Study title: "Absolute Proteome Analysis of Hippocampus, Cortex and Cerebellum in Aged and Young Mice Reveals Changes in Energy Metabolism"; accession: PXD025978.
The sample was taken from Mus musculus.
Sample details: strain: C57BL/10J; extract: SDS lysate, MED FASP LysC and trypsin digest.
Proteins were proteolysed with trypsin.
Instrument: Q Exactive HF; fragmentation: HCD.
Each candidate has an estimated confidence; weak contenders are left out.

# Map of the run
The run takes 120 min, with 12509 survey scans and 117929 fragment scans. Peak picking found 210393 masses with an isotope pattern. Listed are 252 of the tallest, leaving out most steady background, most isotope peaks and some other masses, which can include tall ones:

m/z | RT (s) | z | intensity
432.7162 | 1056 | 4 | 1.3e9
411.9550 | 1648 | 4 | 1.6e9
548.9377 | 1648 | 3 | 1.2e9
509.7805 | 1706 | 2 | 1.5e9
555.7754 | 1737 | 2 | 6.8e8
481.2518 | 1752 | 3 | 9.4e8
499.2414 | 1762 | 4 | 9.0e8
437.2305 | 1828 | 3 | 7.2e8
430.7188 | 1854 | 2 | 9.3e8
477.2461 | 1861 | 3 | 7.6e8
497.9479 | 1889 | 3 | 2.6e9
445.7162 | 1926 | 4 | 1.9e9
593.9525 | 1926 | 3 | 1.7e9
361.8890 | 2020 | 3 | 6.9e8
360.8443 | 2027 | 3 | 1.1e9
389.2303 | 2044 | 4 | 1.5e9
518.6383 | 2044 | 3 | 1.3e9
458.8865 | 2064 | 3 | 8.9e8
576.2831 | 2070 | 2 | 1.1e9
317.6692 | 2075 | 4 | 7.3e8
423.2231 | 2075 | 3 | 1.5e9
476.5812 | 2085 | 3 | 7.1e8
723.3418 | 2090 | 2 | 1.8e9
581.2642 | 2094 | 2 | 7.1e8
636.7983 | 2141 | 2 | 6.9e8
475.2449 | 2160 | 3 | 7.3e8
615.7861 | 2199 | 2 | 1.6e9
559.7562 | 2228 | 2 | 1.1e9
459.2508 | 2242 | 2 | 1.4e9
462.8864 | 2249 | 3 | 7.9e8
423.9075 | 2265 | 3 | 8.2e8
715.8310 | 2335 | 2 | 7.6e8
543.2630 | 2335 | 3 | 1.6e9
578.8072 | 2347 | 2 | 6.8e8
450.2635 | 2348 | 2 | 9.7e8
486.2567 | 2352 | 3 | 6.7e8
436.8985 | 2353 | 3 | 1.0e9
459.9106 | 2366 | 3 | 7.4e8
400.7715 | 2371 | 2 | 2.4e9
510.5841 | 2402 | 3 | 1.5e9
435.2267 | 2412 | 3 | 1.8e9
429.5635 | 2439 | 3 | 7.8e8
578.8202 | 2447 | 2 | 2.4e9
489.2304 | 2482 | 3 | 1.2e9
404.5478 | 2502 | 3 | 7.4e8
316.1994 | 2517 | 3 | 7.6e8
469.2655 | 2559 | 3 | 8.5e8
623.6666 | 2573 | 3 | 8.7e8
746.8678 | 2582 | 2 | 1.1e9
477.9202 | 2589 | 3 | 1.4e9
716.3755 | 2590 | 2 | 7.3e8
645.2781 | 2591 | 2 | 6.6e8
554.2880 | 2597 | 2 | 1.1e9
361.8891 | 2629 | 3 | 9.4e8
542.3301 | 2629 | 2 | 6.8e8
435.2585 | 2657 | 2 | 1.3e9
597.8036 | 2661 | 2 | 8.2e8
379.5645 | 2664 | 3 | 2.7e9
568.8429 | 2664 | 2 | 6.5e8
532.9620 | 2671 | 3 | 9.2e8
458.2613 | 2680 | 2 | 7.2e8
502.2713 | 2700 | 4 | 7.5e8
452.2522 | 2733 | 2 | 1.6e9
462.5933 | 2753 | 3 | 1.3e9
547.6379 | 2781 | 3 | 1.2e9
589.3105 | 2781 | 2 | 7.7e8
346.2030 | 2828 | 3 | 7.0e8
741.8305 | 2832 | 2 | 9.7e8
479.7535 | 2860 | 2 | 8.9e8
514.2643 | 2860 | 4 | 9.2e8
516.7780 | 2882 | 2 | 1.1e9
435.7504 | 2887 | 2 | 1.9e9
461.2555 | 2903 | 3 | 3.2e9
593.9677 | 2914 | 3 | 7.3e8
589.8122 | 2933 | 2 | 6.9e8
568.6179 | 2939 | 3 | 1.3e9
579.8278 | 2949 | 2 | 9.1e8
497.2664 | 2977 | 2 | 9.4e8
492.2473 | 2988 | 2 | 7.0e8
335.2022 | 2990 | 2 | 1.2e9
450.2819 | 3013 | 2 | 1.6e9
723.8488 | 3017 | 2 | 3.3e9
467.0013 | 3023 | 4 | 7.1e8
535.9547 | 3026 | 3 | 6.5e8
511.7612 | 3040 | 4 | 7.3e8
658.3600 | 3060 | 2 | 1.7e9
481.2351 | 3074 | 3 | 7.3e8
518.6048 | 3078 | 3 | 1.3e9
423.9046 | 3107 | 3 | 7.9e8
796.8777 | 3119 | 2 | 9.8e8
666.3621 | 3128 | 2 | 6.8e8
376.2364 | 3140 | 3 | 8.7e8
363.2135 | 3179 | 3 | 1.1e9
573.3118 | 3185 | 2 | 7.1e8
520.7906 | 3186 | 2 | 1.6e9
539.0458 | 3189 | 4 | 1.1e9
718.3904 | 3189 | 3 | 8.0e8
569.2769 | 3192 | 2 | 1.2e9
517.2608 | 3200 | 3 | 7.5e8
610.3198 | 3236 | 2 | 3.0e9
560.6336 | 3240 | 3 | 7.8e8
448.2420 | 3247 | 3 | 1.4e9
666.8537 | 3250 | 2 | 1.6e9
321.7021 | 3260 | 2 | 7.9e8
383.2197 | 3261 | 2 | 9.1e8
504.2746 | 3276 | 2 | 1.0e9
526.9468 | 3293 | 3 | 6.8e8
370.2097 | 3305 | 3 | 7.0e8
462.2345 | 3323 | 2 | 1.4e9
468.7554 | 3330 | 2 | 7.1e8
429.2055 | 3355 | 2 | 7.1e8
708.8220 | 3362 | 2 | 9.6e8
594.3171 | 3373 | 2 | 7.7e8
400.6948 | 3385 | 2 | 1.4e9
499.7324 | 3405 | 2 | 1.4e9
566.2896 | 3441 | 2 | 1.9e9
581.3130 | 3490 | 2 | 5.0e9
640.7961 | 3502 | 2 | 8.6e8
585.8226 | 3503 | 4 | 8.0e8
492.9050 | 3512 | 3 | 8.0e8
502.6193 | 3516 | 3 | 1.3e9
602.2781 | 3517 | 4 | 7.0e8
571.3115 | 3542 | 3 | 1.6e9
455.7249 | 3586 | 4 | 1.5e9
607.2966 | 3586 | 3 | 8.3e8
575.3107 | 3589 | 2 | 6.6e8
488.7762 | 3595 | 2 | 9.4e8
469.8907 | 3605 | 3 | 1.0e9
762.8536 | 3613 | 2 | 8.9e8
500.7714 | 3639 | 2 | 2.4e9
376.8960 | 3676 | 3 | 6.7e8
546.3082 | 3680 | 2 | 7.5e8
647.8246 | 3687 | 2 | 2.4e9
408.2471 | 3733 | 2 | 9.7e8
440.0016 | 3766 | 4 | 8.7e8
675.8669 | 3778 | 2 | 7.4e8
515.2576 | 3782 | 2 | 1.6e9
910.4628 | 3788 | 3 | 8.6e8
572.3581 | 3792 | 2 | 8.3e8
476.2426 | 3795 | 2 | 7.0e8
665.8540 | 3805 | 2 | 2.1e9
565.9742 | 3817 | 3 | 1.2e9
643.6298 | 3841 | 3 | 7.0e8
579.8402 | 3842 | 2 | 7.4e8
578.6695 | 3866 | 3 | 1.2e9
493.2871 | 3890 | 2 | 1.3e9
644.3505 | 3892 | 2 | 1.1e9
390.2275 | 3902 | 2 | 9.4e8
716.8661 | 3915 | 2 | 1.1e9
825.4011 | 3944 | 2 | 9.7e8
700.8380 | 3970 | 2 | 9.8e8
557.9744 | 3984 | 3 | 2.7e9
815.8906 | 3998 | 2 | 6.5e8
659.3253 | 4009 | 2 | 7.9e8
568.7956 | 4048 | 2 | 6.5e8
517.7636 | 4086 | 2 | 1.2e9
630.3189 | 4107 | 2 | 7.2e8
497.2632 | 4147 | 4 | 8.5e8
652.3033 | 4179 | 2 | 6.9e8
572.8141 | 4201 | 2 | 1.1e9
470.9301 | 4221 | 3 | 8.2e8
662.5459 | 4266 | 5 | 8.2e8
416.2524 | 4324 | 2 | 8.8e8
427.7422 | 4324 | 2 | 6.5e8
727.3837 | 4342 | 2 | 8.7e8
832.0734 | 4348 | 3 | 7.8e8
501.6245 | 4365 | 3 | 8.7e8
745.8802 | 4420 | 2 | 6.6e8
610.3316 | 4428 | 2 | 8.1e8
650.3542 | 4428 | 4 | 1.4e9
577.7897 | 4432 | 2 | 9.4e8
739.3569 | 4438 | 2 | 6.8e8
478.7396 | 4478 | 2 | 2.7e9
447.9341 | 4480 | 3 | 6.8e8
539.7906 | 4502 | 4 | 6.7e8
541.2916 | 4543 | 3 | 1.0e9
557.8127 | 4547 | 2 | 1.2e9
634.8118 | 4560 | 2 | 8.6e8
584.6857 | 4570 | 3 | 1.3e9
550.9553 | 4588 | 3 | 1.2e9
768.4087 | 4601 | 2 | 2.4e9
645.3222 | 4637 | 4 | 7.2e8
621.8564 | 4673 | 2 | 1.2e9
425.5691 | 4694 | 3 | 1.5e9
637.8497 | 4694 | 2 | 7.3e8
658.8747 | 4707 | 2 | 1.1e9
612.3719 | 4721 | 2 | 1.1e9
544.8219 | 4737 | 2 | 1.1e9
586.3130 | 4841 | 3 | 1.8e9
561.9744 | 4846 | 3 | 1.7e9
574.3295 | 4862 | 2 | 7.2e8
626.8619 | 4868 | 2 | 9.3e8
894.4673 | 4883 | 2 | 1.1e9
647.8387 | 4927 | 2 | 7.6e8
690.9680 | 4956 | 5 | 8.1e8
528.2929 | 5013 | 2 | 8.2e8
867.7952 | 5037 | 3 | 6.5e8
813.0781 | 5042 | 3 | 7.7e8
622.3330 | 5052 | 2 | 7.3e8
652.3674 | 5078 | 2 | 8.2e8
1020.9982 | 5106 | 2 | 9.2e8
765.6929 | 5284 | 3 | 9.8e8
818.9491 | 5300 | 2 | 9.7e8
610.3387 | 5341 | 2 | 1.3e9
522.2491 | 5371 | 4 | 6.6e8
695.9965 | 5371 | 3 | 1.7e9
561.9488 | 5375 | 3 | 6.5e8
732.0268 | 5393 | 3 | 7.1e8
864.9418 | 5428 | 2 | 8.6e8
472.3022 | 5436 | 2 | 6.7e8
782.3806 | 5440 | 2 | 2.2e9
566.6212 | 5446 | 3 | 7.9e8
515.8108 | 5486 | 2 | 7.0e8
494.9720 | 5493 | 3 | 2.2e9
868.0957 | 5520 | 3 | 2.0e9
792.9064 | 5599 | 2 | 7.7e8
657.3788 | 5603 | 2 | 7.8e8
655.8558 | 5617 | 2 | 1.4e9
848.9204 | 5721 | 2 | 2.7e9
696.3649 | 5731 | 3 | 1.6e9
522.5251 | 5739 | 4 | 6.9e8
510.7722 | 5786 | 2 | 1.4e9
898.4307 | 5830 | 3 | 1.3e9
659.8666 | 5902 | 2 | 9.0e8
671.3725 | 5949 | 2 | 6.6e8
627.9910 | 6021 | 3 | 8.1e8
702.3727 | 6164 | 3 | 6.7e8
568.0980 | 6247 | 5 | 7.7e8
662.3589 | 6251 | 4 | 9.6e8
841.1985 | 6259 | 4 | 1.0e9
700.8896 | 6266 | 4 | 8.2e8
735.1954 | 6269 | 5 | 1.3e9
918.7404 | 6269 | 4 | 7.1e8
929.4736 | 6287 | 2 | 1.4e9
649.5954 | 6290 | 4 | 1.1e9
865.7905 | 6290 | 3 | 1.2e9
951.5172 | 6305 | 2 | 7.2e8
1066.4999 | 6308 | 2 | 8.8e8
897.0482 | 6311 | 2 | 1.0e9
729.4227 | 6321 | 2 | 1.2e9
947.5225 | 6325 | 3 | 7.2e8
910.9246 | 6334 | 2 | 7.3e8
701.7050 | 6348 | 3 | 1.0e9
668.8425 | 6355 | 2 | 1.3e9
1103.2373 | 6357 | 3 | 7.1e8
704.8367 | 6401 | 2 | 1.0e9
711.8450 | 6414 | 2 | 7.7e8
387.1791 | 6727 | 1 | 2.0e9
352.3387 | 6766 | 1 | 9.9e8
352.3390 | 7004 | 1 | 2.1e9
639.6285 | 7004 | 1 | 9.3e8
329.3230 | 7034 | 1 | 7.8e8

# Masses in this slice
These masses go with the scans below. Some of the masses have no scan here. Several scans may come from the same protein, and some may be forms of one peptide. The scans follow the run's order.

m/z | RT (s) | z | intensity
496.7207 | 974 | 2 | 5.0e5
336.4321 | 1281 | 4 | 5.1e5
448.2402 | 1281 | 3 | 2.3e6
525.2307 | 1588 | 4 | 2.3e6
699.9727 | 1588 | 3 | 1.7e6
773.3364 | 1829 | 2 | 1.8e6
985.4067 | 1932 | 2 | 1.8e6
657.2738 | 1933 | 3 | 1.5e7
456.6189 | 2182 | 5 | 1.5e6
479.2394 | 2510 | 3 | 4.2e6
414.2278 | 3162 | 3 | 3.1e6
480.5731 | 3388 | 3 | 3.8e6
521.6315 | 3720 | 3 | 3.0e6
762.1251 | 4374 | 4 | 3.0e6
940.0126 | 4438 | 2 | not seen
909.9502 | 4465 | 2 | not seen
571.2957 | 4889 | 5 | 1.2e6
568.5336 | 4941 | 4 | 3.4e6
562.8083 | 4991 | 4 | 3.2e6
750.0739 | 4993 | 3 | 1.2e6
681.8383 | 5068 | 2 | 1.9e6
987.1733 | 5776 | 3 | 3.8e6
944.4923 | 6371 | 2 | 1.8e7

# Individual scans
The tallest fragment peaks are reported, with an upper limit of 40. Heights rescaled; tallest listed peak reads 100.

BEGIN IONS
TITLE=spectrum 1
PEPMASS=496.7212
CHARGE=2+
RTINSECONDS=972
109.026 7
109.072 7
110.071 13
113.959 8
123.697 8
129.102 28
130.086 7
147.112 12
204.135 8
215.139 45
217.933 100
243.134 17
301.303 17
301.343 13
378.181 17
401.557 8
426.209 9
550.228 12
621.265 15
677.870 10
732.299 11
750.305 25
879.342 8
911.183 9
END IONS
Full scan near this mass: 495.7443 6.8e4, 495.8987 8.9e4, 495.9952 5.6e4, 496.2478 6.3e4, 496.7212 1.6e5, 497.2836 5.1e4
Top candidate: LEEAGDGCAK
Confidence: near certain
Identified fragments:
a2	215.139
y1-H2O	129.102
y8	750.305
b2	243.134
y4	378.181
y7	621.265
y1	147.112
y6	550.228
y8-H2O	732.299
y9	879.342
y1-NH3	130.086

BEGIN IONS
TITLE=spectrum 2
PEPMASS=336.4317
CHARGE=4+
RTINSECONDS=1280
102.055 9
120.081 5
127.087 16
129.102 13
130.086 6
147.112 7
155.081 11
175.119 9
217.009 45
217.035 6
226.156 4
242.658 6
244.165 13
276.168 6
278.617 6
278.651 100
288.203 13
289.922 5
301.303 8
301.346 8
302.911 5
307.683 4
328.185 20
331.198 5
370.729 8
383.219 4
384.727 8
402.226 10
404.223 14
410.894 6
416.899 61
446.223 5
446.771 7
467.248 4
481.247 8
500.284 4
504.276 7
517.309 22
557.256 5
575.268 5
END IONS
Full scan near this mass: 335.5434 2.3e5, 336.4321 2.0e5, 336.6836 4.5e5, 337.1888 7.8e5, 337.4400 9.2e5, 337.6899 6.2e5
Top candidate: RRAGDVLEDSPK
Confidence: near certain
Identified fragments:
b5^2	278.651
b6^2	328.185
y2	244.165
y1-H2O	129.102
imm E	102.055
b7^2	384.727
y1	147.112
y1-NH3	130.086
y4	446.223
y3	331.198
y5-H2O	557.256
y5	575.268
y2-H2O	226.156

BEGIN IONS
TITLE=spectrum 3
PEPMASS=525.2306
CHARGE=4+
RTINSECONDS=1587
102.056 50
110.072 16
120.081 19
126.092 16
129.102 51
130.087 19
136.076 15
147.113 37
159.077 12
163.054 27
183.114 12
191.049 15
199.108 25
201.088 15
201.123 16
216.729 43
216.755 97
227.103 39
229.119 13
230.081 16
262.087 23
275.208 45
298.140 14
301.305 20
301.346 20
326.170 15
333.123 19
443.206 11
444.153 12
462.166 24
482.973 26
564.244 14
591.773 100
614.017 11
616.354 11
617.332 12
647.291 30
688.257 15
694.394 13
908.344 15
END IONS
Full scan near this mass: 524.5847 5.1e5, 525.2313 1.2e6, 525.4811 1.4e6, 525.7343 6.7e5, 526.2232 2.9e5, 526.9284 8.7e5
Top candidate: SCAAEPEVEPEAHEGDGDKK
Confidence: very likely
Identified fragments:
y11^2	591.773
y1-H2O	129.102
imm E	102.056
y2	275.208
y1	147.113
y12-H2O^2	647.291
a2	163.054
b5	462.166
b3	262.087
y1-NH3	130.087
b4	333.123
imm H	110.072
b2	191.049
b7	688.257
internal-PEV	326.170
internal-PEAHE	564.244
internal-AEP	298.140
b5-H2O	444.153
y8^2	443.206

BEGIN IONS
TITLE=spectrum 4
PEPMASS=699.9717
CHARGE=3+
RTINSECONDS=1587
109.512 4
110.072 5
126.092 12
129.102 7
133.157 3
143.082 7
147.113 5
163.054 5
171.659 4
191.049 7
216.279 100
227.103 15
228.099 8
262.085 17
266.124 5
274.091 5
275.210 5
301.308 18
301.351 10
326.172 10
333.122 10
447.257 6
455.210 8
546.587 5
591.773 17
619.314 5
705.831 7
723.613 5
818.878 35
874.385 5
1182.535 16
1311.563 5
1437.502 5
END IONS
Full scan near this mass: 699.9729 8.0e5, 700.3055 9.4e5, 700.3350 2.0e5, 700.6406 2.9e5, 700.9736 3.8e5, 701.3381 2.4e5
Same neutral mass as scan 3, in a different charge state and at about the same time. The peaks in common include that scan's b2, b3, b4, y1, y2 and y11^2.
Top candidate: SCAAEPEVEPEAHEGDGDKK
Confidence: near certain
Identified fragments:
y15^2	818.878
b3	262.085
y11^2	591.773
y11	1182.535
b4	333.122
internal-PEV	326.172
internal-EPEV	455.210
y13^2	705.831
b2	191.049
y1-H2O	129.102
y4	447.257
y12	1311.563
imm H	110.072
y1	147.113
y2	275.210
a2	163.054
y6	619.314
y16-H2O^2	874.385

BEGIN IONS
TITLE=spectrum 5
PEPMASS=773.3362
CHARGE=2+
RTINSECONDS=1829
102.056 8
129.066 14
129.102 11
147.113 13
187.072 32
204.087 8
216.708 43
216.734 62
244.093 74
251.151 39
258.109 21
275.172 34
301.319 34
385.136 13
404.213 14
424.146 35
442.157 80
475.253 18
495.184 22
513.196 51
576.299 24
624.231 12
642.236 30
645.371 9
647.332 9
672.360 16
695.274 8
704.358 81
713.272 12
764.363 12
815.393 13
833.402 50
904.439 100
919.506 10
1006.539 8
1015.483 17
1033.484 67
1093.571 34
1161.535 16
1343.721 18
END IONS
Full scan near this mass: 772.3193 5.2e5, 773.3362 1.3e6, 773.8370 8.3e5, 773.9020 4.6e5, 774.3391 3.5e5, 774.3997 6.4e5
Top candidate: TCYICEEQGRESK
Confidence: very likely
Identified fragments:
y6	704.358
y7	833.402
y5	576.299
y10-NH3	1161.535
y1	147.113
y7-H2O	815.393
b6	713.272
y1-H2O	129.102

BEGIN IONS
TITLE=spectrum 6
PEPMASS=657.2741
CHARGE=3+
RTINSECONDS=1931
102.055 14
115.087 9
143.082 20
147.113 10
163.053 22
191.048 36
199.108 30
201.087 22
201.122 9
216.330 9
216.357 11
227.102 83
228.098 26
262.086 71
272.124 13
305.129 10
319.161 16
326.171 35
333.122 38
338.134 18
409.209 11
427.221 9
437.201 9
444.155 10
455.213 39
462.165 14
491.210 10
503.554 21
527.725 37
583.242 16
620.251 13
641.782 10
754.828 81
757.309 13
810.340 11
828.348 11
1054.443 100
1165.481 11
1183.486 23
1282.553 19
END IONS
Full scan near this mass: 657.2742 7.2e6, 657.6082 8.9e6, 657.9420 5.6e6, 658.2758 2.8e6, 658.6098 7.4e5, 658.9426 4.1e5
Relative to scan 4, the neutral mass is about 128.09 Da lighter. Shared peaks include that scan's b2, b3, b4 and y1. Moved by the same mass, divided by the ion's charge: that scan's y4 to 319.161 (y3 here), y6 to 491.210 (y5 here), y11 to 1054.443 (y10 here), y11^2 to 527.725 (y10^2 here), y12 to 1183.486 (y11 here).
Top candidate: SCAAEPEVEPEAHEGDGDK
Confidence: near certain
Identified fragments:
y10	1054.443
internal-EP	227.102
y14^2	754.828
b3	262.086
internal-EPEV	455.213
b4	333.122
y10^2	527.725
b2	191.048
internal-PEV	326.171
internal-EP-CO	199.108
y11	1183.486
internal-AE	201.087
a2	163.053
internal-AA	143.082
y12	1282.553
y11-H2O^2	583.242
y3	319.161
b5	462.165
imm E	102.055
internal-AAE	272.124
y7	757.309
y6	620.251
y8	828.348
y8-H2O	810.340
y11-H2O	1165.481
y12^2	641.782
a4	305.129
y1	147.113
y5	491.210
b5-H2O	444.155
internal-AA-CO	115.087

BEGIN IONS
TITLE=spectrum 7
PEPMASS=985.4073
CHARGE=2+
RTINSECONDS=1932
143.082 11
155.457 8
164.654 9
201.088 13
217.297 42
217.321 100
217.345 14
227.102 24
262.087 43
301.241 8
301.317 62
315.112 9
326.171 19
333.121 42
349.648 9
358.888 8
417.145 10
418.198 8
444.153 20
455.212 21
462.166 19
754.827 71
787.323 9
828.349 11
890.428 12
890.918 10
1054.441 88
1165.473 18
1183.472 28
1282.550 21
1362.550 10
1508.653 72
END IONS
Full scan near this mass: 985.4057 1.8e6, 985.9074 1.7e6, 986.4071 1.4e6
The same neutral mass as scan 6, at another charge and at about the same time. Recurring here: that scan's b3, b4, b5, y8, y10, y11, y12 and y14^2.
Top candidate: SCAAEPEVEPEAHEGDGDK
Confidence: very likely
Identified fragments:
y10	1054.441
y14	1508.653
y14^2	754.827
b3	262.087
b4	333.121
y11	1183.472
internal-EP	227.102
y12	1282.550
internal-EPEV	455.212
b5-H2O	444.153
internal-PEV	326.171
b5	462.166
y11-H2O	1165.473
internal-AE	201.088
internal-AA	143.082
y8	828.349
b4-H2O	315.112
b8	787.323

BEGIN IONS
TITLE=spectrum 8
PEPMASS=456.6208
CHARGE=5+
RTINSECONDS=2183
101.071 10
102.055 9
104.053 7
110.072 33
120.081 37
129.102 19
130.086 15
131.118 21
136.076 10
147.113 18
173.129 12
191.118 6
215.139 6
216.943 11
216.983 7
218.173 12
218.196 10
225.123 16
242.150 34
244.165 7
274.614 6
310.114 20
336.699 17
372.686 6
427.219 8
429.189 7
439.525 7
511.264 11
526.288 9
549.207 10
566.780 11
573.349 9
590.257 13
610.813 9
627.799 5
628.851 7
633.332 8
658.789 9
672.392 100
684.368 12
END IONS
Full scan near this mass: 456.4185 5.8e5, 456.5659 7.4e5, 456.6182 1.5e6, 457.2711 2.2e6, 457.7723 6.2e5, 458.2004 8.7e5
Top candidate: QEGHNLGLLHGDMDQSERNK via the M+1 peak
Confidence: toss-up
Identified fragments:
imm H	110.072
internal-HGD	310.114
y1-H2O	129.102
y1	147.113
y1-NH3	130.086
y10^2	590.257
b5-NH3	549.207
a1	101.071
y11^2	658.789
imm E	102.055
y5	633.332
imm M	104.053
y11^3	439.525
b5-H2O^2	274.614
y6-NH3^2	372.686
b12-NH3^2	627.799

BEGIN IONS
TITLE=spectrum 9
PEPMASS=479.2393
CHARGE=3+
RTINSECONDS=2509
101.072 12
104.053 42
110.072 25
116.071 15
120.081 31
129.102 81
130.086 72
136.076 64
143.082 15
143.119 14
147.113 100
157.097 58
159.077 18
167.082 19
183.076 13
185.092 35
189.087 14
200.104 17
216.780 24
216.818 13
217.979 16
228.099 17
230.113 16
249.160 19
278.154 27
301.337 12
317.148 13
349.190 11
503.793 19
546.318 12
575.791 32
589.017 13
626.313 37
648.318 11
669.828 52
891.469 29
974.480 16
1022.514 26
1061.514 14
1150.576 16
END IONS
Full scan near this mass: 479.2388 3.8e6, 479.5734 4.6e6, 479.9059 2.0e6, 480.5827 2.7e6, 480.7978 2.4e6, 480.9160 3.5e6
Top candidate: PSTGAMGDRLTAMK
Confidence: near certain
Identified fragments:
y1	147.113
y1-H2O	129.102
y1-NH3	130.086
a2	157.097
y13^2	669.828
imm M	104.053
y12^2	626.313
b2	185.092
y11^2	575.791
y8	891.469
y2	278.154
y9	1022.514
b2-H2O	167.082
internal-TG	159.077
internal-TGA	230.113
y11	1150.576
internal-ST	189.087
internal-STGA	317.148
y3	349.190

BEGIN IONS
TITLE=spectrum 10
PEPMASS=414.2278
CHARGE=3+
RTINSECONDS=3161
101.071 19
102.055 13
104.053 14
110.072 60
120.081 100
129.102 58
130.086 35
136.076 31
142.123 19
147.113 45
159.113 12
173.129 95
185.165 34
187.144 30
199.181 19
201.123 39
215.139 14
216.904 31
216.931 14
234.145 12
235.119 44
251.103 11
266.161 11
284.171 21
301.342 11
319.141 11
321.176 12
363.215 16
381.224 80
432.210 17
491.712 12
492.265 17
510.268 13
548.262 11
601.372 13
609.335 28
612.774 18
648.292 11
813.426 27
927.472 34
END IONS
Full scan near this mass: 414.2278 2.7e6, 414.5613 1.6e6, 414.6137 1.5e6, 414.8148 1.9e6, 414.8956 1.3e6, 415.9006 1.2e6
Top candidate: LTVNGFVEPHK
Confidence: near certain
Identified fragments:
imm F	120.081
internal-TV-CO	173.129
y3	381.224
imm H	110.072
y1-H2O	129.102
y1	147.113
internal-PH	235.119
internal-TV	201.123
y1-NH3	130.086
y8	927.472
a2	187.144
y5	609.335
y7	813.426
y2	284.171
y3-H2O	363.215
b2	215.139
y4	510.268
imm E	102.055
y2-H2O	266.161
internal-NGF	319.141

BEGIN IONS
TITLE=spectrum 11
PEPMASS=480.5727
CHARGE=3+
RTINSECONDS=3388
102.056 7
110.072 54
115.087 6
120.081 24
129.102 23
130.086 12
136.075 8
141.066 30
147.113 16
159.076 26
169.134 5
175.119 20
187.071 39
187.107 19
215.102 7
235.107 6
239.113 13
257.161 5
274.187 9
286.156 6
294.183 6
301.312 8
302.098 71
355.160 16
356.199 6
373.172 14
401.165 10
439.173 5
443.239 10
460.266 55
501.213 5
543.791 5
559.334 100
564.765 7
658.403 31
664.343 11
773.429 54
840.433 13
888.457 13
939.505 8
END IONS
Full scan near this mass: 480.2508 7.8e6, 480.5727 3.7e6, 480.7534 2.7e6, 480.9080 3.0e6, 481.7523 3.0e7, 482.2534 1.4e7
Top candidate: no reliable match
Some peaks fit a peptide that may have been co-isolated: ADDVVWVR, 2+, precursor 480.25. Ions: y1 175.119, b2 187.071, y2 274.187, b3 302.098, b4 401.165, y3 460.266, y4 559.334, y5 658.403, y6 773.429, y7 888.457

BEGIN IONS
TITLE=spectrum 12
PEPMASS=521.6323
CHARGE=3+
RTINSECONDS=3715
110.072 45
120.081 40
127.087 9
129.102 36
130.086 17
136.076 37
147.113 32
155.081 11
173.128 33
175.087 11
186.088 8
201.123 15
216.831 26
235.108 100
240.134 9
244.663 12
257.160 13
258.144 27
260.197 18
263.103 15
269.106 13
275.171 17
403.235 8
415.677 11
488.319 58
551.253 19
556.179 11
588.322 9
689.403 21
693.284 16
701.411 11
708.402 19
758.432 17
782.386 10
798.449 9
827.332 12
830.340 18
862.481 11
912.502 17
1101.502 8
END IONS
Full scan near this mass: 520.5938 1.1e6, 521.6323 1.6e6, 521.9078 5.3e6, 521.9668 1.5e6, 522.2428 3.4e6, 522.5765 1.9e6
Top candidate: unknown

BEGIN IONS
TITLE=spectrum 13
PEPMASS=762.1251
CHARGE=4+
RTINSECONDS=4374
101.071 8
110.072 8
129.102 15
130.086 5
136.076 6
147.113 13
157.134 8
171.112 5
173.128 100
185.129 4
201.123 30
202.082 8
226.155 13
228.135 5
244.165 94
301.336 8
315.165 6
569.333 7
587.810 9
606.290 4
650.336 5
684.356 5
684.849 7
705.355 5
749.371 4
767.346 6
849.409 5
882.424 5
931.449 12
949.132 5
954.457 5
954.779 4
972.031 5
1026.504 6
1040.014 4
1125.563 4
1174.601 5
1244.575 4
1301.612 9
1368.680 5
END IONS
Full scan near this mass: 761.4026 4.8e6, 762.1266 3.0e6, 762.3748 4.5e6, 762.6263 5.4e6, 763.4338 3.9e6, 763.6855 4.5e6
Top candidate: TVNSSAAAQHPEYLVSTDPEHLEPIDPK
Confidence: very likely
Identified fragments:
a2	173.128
y2	244.165
b2	201.123
y1-H2O	129.102
y1	147.113
y2-H2O	226.155
y10^2	587.810
imm H	110.072
imm Q	101.071
internal-NS	202.082
y5	569.333
b3	315.165
imm Y	136.076
y26^3	949.132
y10	1174.601
y1-NH3	130.086
y18^2	1040.014
internal-PEHLE	606.290

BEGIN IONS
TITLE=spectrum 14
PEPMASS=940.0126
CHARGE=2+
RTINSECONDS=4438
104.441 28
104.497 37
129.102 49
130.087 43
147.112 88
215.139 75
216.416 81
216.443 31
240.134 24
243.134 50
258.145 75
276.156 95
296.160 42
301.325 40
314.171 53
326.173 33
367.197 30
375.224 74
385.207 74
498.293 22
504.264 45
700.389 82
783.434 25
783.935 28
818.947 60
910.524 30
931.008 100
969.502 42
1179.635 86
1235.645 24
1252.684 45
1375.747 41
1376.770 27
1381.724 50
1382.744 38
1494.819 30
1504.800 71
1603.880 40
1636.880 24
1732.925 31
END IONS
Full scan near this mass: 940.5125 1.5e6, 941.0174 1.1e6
Top candidate: EIAALEGERPLPVEVEK
Confidence: near certain
Identified fragments:
parent-H2O^2	931.008
y2	276.156
y1	147.112
b11	1179.635
y6	700.389
a2	215.139
y2-H2O	258.145
y3	375.224
b4	385.207
b14	1504.800
y15^2	818.947
b3	314.171
b2	243.134
y12	1381.724
y1-H2O	129.102
y4	504.264
y11	1252.684
y1-NH3	130.087
b9	969.502
b3-H2O	296.160
b13	1375.747
b15	1603.880
internal-PVE	326.173
b16	1732.925
b4-H2O	367.197
y13	1494.819
y8	910.524
y14^2 isotope	783.935
y14^2	783.434
y11-NH3	1235.645
y15	1636.880
b5	498.293

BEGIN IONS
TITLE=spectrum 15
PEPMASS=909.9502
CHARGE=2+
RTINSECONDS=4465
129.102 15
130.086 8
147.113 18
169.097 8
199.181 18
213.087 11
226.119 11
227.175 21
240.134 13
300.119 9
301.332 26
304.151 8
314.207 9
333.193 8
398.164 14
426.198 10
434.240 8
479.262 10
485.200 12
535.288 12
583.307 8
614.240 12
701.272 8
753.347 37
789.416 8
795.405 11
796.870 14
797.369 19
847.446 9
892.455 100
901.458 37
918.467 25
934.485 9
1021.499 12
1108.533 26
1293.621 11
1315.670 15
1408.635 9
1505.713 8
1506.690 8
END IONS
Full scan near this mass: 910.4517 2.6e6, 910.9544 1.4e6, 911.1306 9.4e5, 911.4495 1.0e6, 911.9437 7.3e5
Top candidate: LLSPDGQSEPPYTTWK
Confidence: near certain
Identified fragments:
y7	892.455
y13^2	753.347
y9	1108.533
b2	227.175
y14^2 isotope	797.369
y1	147.113
a2	199.181
y1-H2O	129.102
internal-PDGQ	398.164
y14^2	796.870
y8	1021.499
y4	535.288
internal-PDGQS	485.200
internal-PDGQSE	614.240
y6	795.405
internal-PD	213.087
y11	1293.621
y12	1408.635
b3	314.207
internal-SPD	300.119
b6	583.307
y3	434.240
y1-NH3	130.086
y2	333.193

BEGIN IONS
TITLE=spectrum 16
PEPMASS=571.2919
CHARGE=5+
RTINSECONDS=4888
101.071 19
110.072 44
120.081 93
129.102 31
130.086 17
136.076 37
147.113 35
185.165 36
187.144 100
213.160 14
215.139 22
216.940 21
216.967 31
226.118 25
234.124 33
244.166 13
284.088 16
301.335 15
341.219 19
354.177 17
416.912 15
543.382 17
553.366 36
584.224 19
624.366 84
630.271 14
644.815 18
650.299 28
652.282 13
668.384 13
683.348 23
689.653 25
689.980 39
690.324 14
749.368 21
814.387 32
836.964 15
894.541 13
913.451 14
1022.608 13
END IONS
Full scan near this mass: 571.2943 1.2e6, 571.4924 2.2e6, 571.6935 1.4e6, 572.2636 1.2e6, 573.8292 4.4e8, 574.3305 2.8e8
Top candidate: NFYNEHEEITNLTPQQLIDLRHK
Confidence: very likely
Identified fragments:
internal-IT-CO	187.144
imm F	120.081
y10^2	624.366
imm H	110.072
imm Y	136.076
y1	147.113
a2	234.124
y1-H2O	129.102
internal-PQ	226.118
internal-IT	215.139
imm Q	101.071
y1-NH3	130.086
internal-PQQ	354.177
b10-H2O^2	630.271
y7	894.541
y8	1022.608
y5	668.384

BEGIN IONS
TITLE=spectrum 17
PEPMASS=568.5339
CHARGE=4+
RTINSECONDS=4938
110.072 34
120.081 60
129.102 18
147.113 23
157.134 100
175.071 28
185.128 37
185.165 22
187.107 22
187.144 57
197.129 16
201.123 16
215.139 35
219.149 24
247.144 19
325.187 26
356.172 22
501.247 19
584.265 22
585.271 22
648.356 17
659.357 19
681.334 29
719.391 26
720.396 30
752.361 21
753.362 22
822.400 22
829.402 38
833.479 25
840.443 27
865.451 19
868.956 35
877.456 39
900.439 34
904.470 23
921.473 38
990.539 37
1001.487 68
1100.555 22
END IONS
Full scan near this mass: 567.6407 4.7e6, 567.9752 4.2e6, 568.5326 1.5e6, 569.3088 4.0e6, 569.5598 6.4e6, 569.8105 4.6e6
Top candidate: DSNFAGDLVRNLEGANQHVSK
Confidence: toss-up
Identified fragments:
imm F	120.081
y16^2	868.956
imm H	110.072
a2	175.071
y8	840.443
y1	147.113
y17^2	904.470
y1-H2O	129.102
Probably mixed in: ALAFHPVEPVLVTASEDHTLK, 4+, precursor 569.31. Ions: b2 185.128, y7 829.402, b8 865.451, y8 900.439, y9 1001.487, y10 1100.555

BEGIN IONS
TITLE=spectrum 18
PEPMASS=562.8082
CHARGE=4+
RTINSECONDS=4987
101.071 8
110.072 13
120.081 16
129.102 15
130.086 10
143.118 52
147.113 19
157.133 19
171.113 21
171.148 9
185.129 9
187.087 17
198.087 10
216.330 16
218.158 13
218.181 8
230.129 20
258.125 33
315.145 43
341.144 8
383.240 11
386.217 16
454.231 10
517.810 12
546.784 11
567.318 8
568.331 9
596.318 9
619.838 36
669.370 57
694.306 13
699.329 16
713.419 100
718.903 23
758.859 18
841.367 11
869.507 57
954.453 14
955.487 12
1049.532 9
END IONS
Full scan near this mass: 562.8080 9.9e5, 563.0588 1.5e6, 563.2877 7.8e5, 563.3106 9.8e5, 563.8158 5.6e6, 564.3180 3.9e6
Top candidate: ALQEGAEIVVCTPGRLIDHVK
Confidence: very likely
Identified fragments:
y12^2	669.370
y11^2	619.838
y13^2	718.903
y1	147.113
a2	157.133
b7	699.329
y1-H2O	129.102
imm H	110.072
y9^2	517.810
y3	383.240
y1-NH3	130.086
b2	185.129
y10^2	568.331
imm Q	101.071

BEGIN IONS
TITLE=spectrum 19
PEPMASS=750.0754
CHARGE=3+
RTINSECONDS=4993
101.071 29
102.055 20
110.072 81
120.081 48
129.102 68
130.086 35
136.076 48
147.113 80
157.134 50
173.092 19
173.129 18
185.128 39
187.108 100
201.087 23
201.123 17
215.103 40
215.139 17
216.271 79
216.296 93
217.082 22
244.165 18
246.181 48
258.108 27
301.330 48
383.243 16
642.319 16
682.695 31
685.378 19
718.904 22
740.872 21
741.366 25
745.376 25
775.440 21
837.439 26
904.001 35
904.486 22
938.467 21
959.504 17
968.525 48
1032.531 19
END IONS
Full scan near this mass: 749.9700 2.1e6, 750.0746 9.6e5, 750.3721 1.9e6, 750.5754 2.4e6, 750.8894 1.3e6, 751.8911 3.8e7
Same neutral mass as scan 18, in a different charge state and at about the same time. The peaks in common include that scan's b2, y1, y3 and y13^2.
Top candidate: ALQEGAEIVVCTPGRLIDHVK
Confidence: very likely
Identified fragments:
imm H	110.072
y1	147.113
y1-H2O	129.102
a2	157.134
y2	246.181
y18^2	968.525
b2	185.128
y17^2	904.001
y1-NH3	130.086
imm Q	101.071
internal-EGA	258.108
y13^2	718.904
y14^2	775.440
imm E	102.055
y19^2	1032.531
y18-H2O^2	959.504
y3	383.243

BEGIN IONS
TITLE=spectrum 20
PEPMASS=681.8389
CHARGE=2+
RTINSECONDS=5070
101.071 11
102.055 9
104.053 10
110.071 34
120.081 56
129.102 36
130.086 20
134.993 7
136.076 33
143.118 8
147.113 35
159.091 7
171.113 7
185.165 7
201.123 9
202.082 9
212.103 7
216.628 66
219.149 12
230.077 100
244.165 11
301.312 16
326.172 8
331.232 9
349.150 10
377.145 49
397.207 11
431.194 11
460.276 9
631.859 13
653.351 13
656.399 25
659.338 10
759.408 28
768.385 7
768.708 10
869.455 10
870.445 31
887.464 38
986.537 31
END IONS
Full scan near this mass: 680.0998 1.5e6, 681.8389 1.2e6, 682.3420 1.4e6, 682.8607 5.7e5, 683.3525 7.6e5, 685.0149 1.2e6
Top candidate: DNFVQCPVEALK
Confidence: near certain
Identified fragments:
b2	230.077
imm F	120.081
b3	377.145
y8	887.464
y1-H2O	129.102
y1	147.113
y8-NH3	870.445
y9	986.537
y7	759.408
y6	656.399
y1-NH3	130.086
internal-PVEA	397.207
imm Q	101.071
y8-H2O	869.455
a3	349.150
y4	460.276
a2	202.082
y3	331.232
imm E	102.055
internal-PVE	326.172

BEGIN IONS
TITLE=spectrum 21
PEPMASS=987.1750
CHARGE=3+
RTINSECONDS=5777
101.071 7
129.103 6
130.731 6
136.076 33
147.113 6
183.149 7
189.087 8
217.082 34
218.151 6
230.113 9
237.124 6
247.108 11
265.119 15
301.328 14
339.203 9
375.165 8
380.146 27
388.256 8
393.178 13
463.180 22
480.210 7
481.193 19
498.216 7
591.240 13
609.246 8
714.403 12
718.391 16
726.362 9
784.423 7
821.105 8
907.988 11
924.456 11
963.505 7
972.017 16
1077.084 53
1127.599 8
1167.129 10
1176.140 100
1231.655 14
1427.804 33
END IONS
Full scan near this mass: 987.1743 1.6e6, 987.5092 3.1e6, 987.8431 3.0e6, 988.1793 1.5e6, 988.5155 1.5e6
Top candidate: SEYTQPTPIQCQGVPVALSGRDMIGIAK
Confidence: very likely
Identified fragments:
y23^2	1176.140
y21^2	1077.084
b2	217.082
y14	1427.804
imm Y	136.076
b3	380.146
b4-H2O	463.180
b4	481.193
y19^2	972.017
internal-YT	265.119
y24-NH3^2	1231.655
internal-YTQ	393.178
b5-H2O	591.240
y14^2	714.403
internal-YT-H2O	247.108
y18^2	907.988
y23-H2O^2	1167.129
internal-PIQ	339.203
internal-TQ	230.113
internal-YTQ-H2O	375.165
y22^2	1127.599
y4	388.256
b5	609.246
a2	189.087
y19-NH3^2	963.505
imm Q	101.071
y1-H2O	129.103
internal-YT-CO	237.124
y1	147.113
y2	218.151

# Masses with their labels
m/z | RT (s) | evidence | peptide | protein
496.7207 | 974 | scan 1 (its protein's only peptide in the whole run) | LEEAGDGCAK | Add1 (or a close relative) (rests on one peptide)
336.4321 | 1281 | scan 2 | RRAGDVLEDSPK | Hdgf
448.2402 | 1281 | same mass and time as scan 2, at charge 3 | RRAGDVLEDSPK | Hdgf
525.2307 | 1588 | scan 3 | SCAAEPEVEPEAHEGDGDKK | Hdgf
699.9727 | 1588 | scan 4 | SCAAEPEVEPEAHEGDGDKK | Hdgf
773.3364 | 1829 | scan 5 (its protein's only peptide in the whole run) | TCYICEEQGRESK | Mllt6 (rests on one peptide)
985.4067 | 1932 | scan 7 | SCAAEPEVEPEAHEGDGDK | Hdgf
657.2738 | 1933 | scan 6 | SCAAEPEVEPEAHEGDGDK | Hdgf
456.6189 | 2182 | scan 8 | QEGHNLGLLHGDMDQSERNK via the M+1 peak (uncertain) | Ddx42, if the peptide is right
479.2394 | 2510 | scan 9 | PSTGAMGDRLTAMK | Ddx42
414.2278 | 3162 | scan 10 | LTVNGFVEPHK | Ipo11
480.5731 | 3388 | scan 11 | unlabelled | -
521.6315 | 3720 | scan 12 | unlabelled | -
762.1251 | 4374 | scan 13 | TVNSSAAAQHPEYLVSTDPEHLEPIDPK | Noct
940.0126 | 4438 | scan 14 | EIAALEGERPLPVEVEK | Hdgf
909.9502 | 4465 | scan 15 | LLSPDGQSEPPYTTWK | Noct
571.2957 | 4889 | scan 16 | NFYNEHEEITNLTPQQLIDLRHK | Ddx42
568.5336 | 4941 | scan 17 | DSNFAGDLVRNLEGANQHVSK (uncertain) | Ddx42, if the peptide is right
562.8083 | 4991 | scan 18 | ALQEGAEIVVCTPGRLIDHVK | Ddx42
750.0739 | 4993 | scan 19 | ALQEGAEIVVCTPGRLIDHVK | Ddx42
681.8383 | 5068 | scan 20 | DNFVQCPVEALK | Noct
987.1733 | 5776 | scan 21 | SEYTQPTPIQCQGVPVALSGRDMIGIAK | Ddx42
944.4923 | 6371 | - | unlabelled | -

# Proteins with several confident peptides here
- Scans 2, 3, 4, 6, 7 and 14: 4 peptides of Hepatoma-derived growth factor (Hdgf, P51859). These scans cover residues 107-126, 156-167 and 181-197 of its 237 residues.
- Scans 9, 16, 18, 19 and 21: 4 peptides of ATP-dependent RNA helicase DDX42 (Ddx42, Q810A7). These scans cover residues 216-238, 271-298, 372-392 and 688-701 of its 929 residues. Scans 8 and 17 may belong here too.
- Scans 13, 15 and 20: 3 peptides of Nocturnin (Noct, O35710). These scans cover residues 79-106, 158-169 and 348-363 of its 429 residues.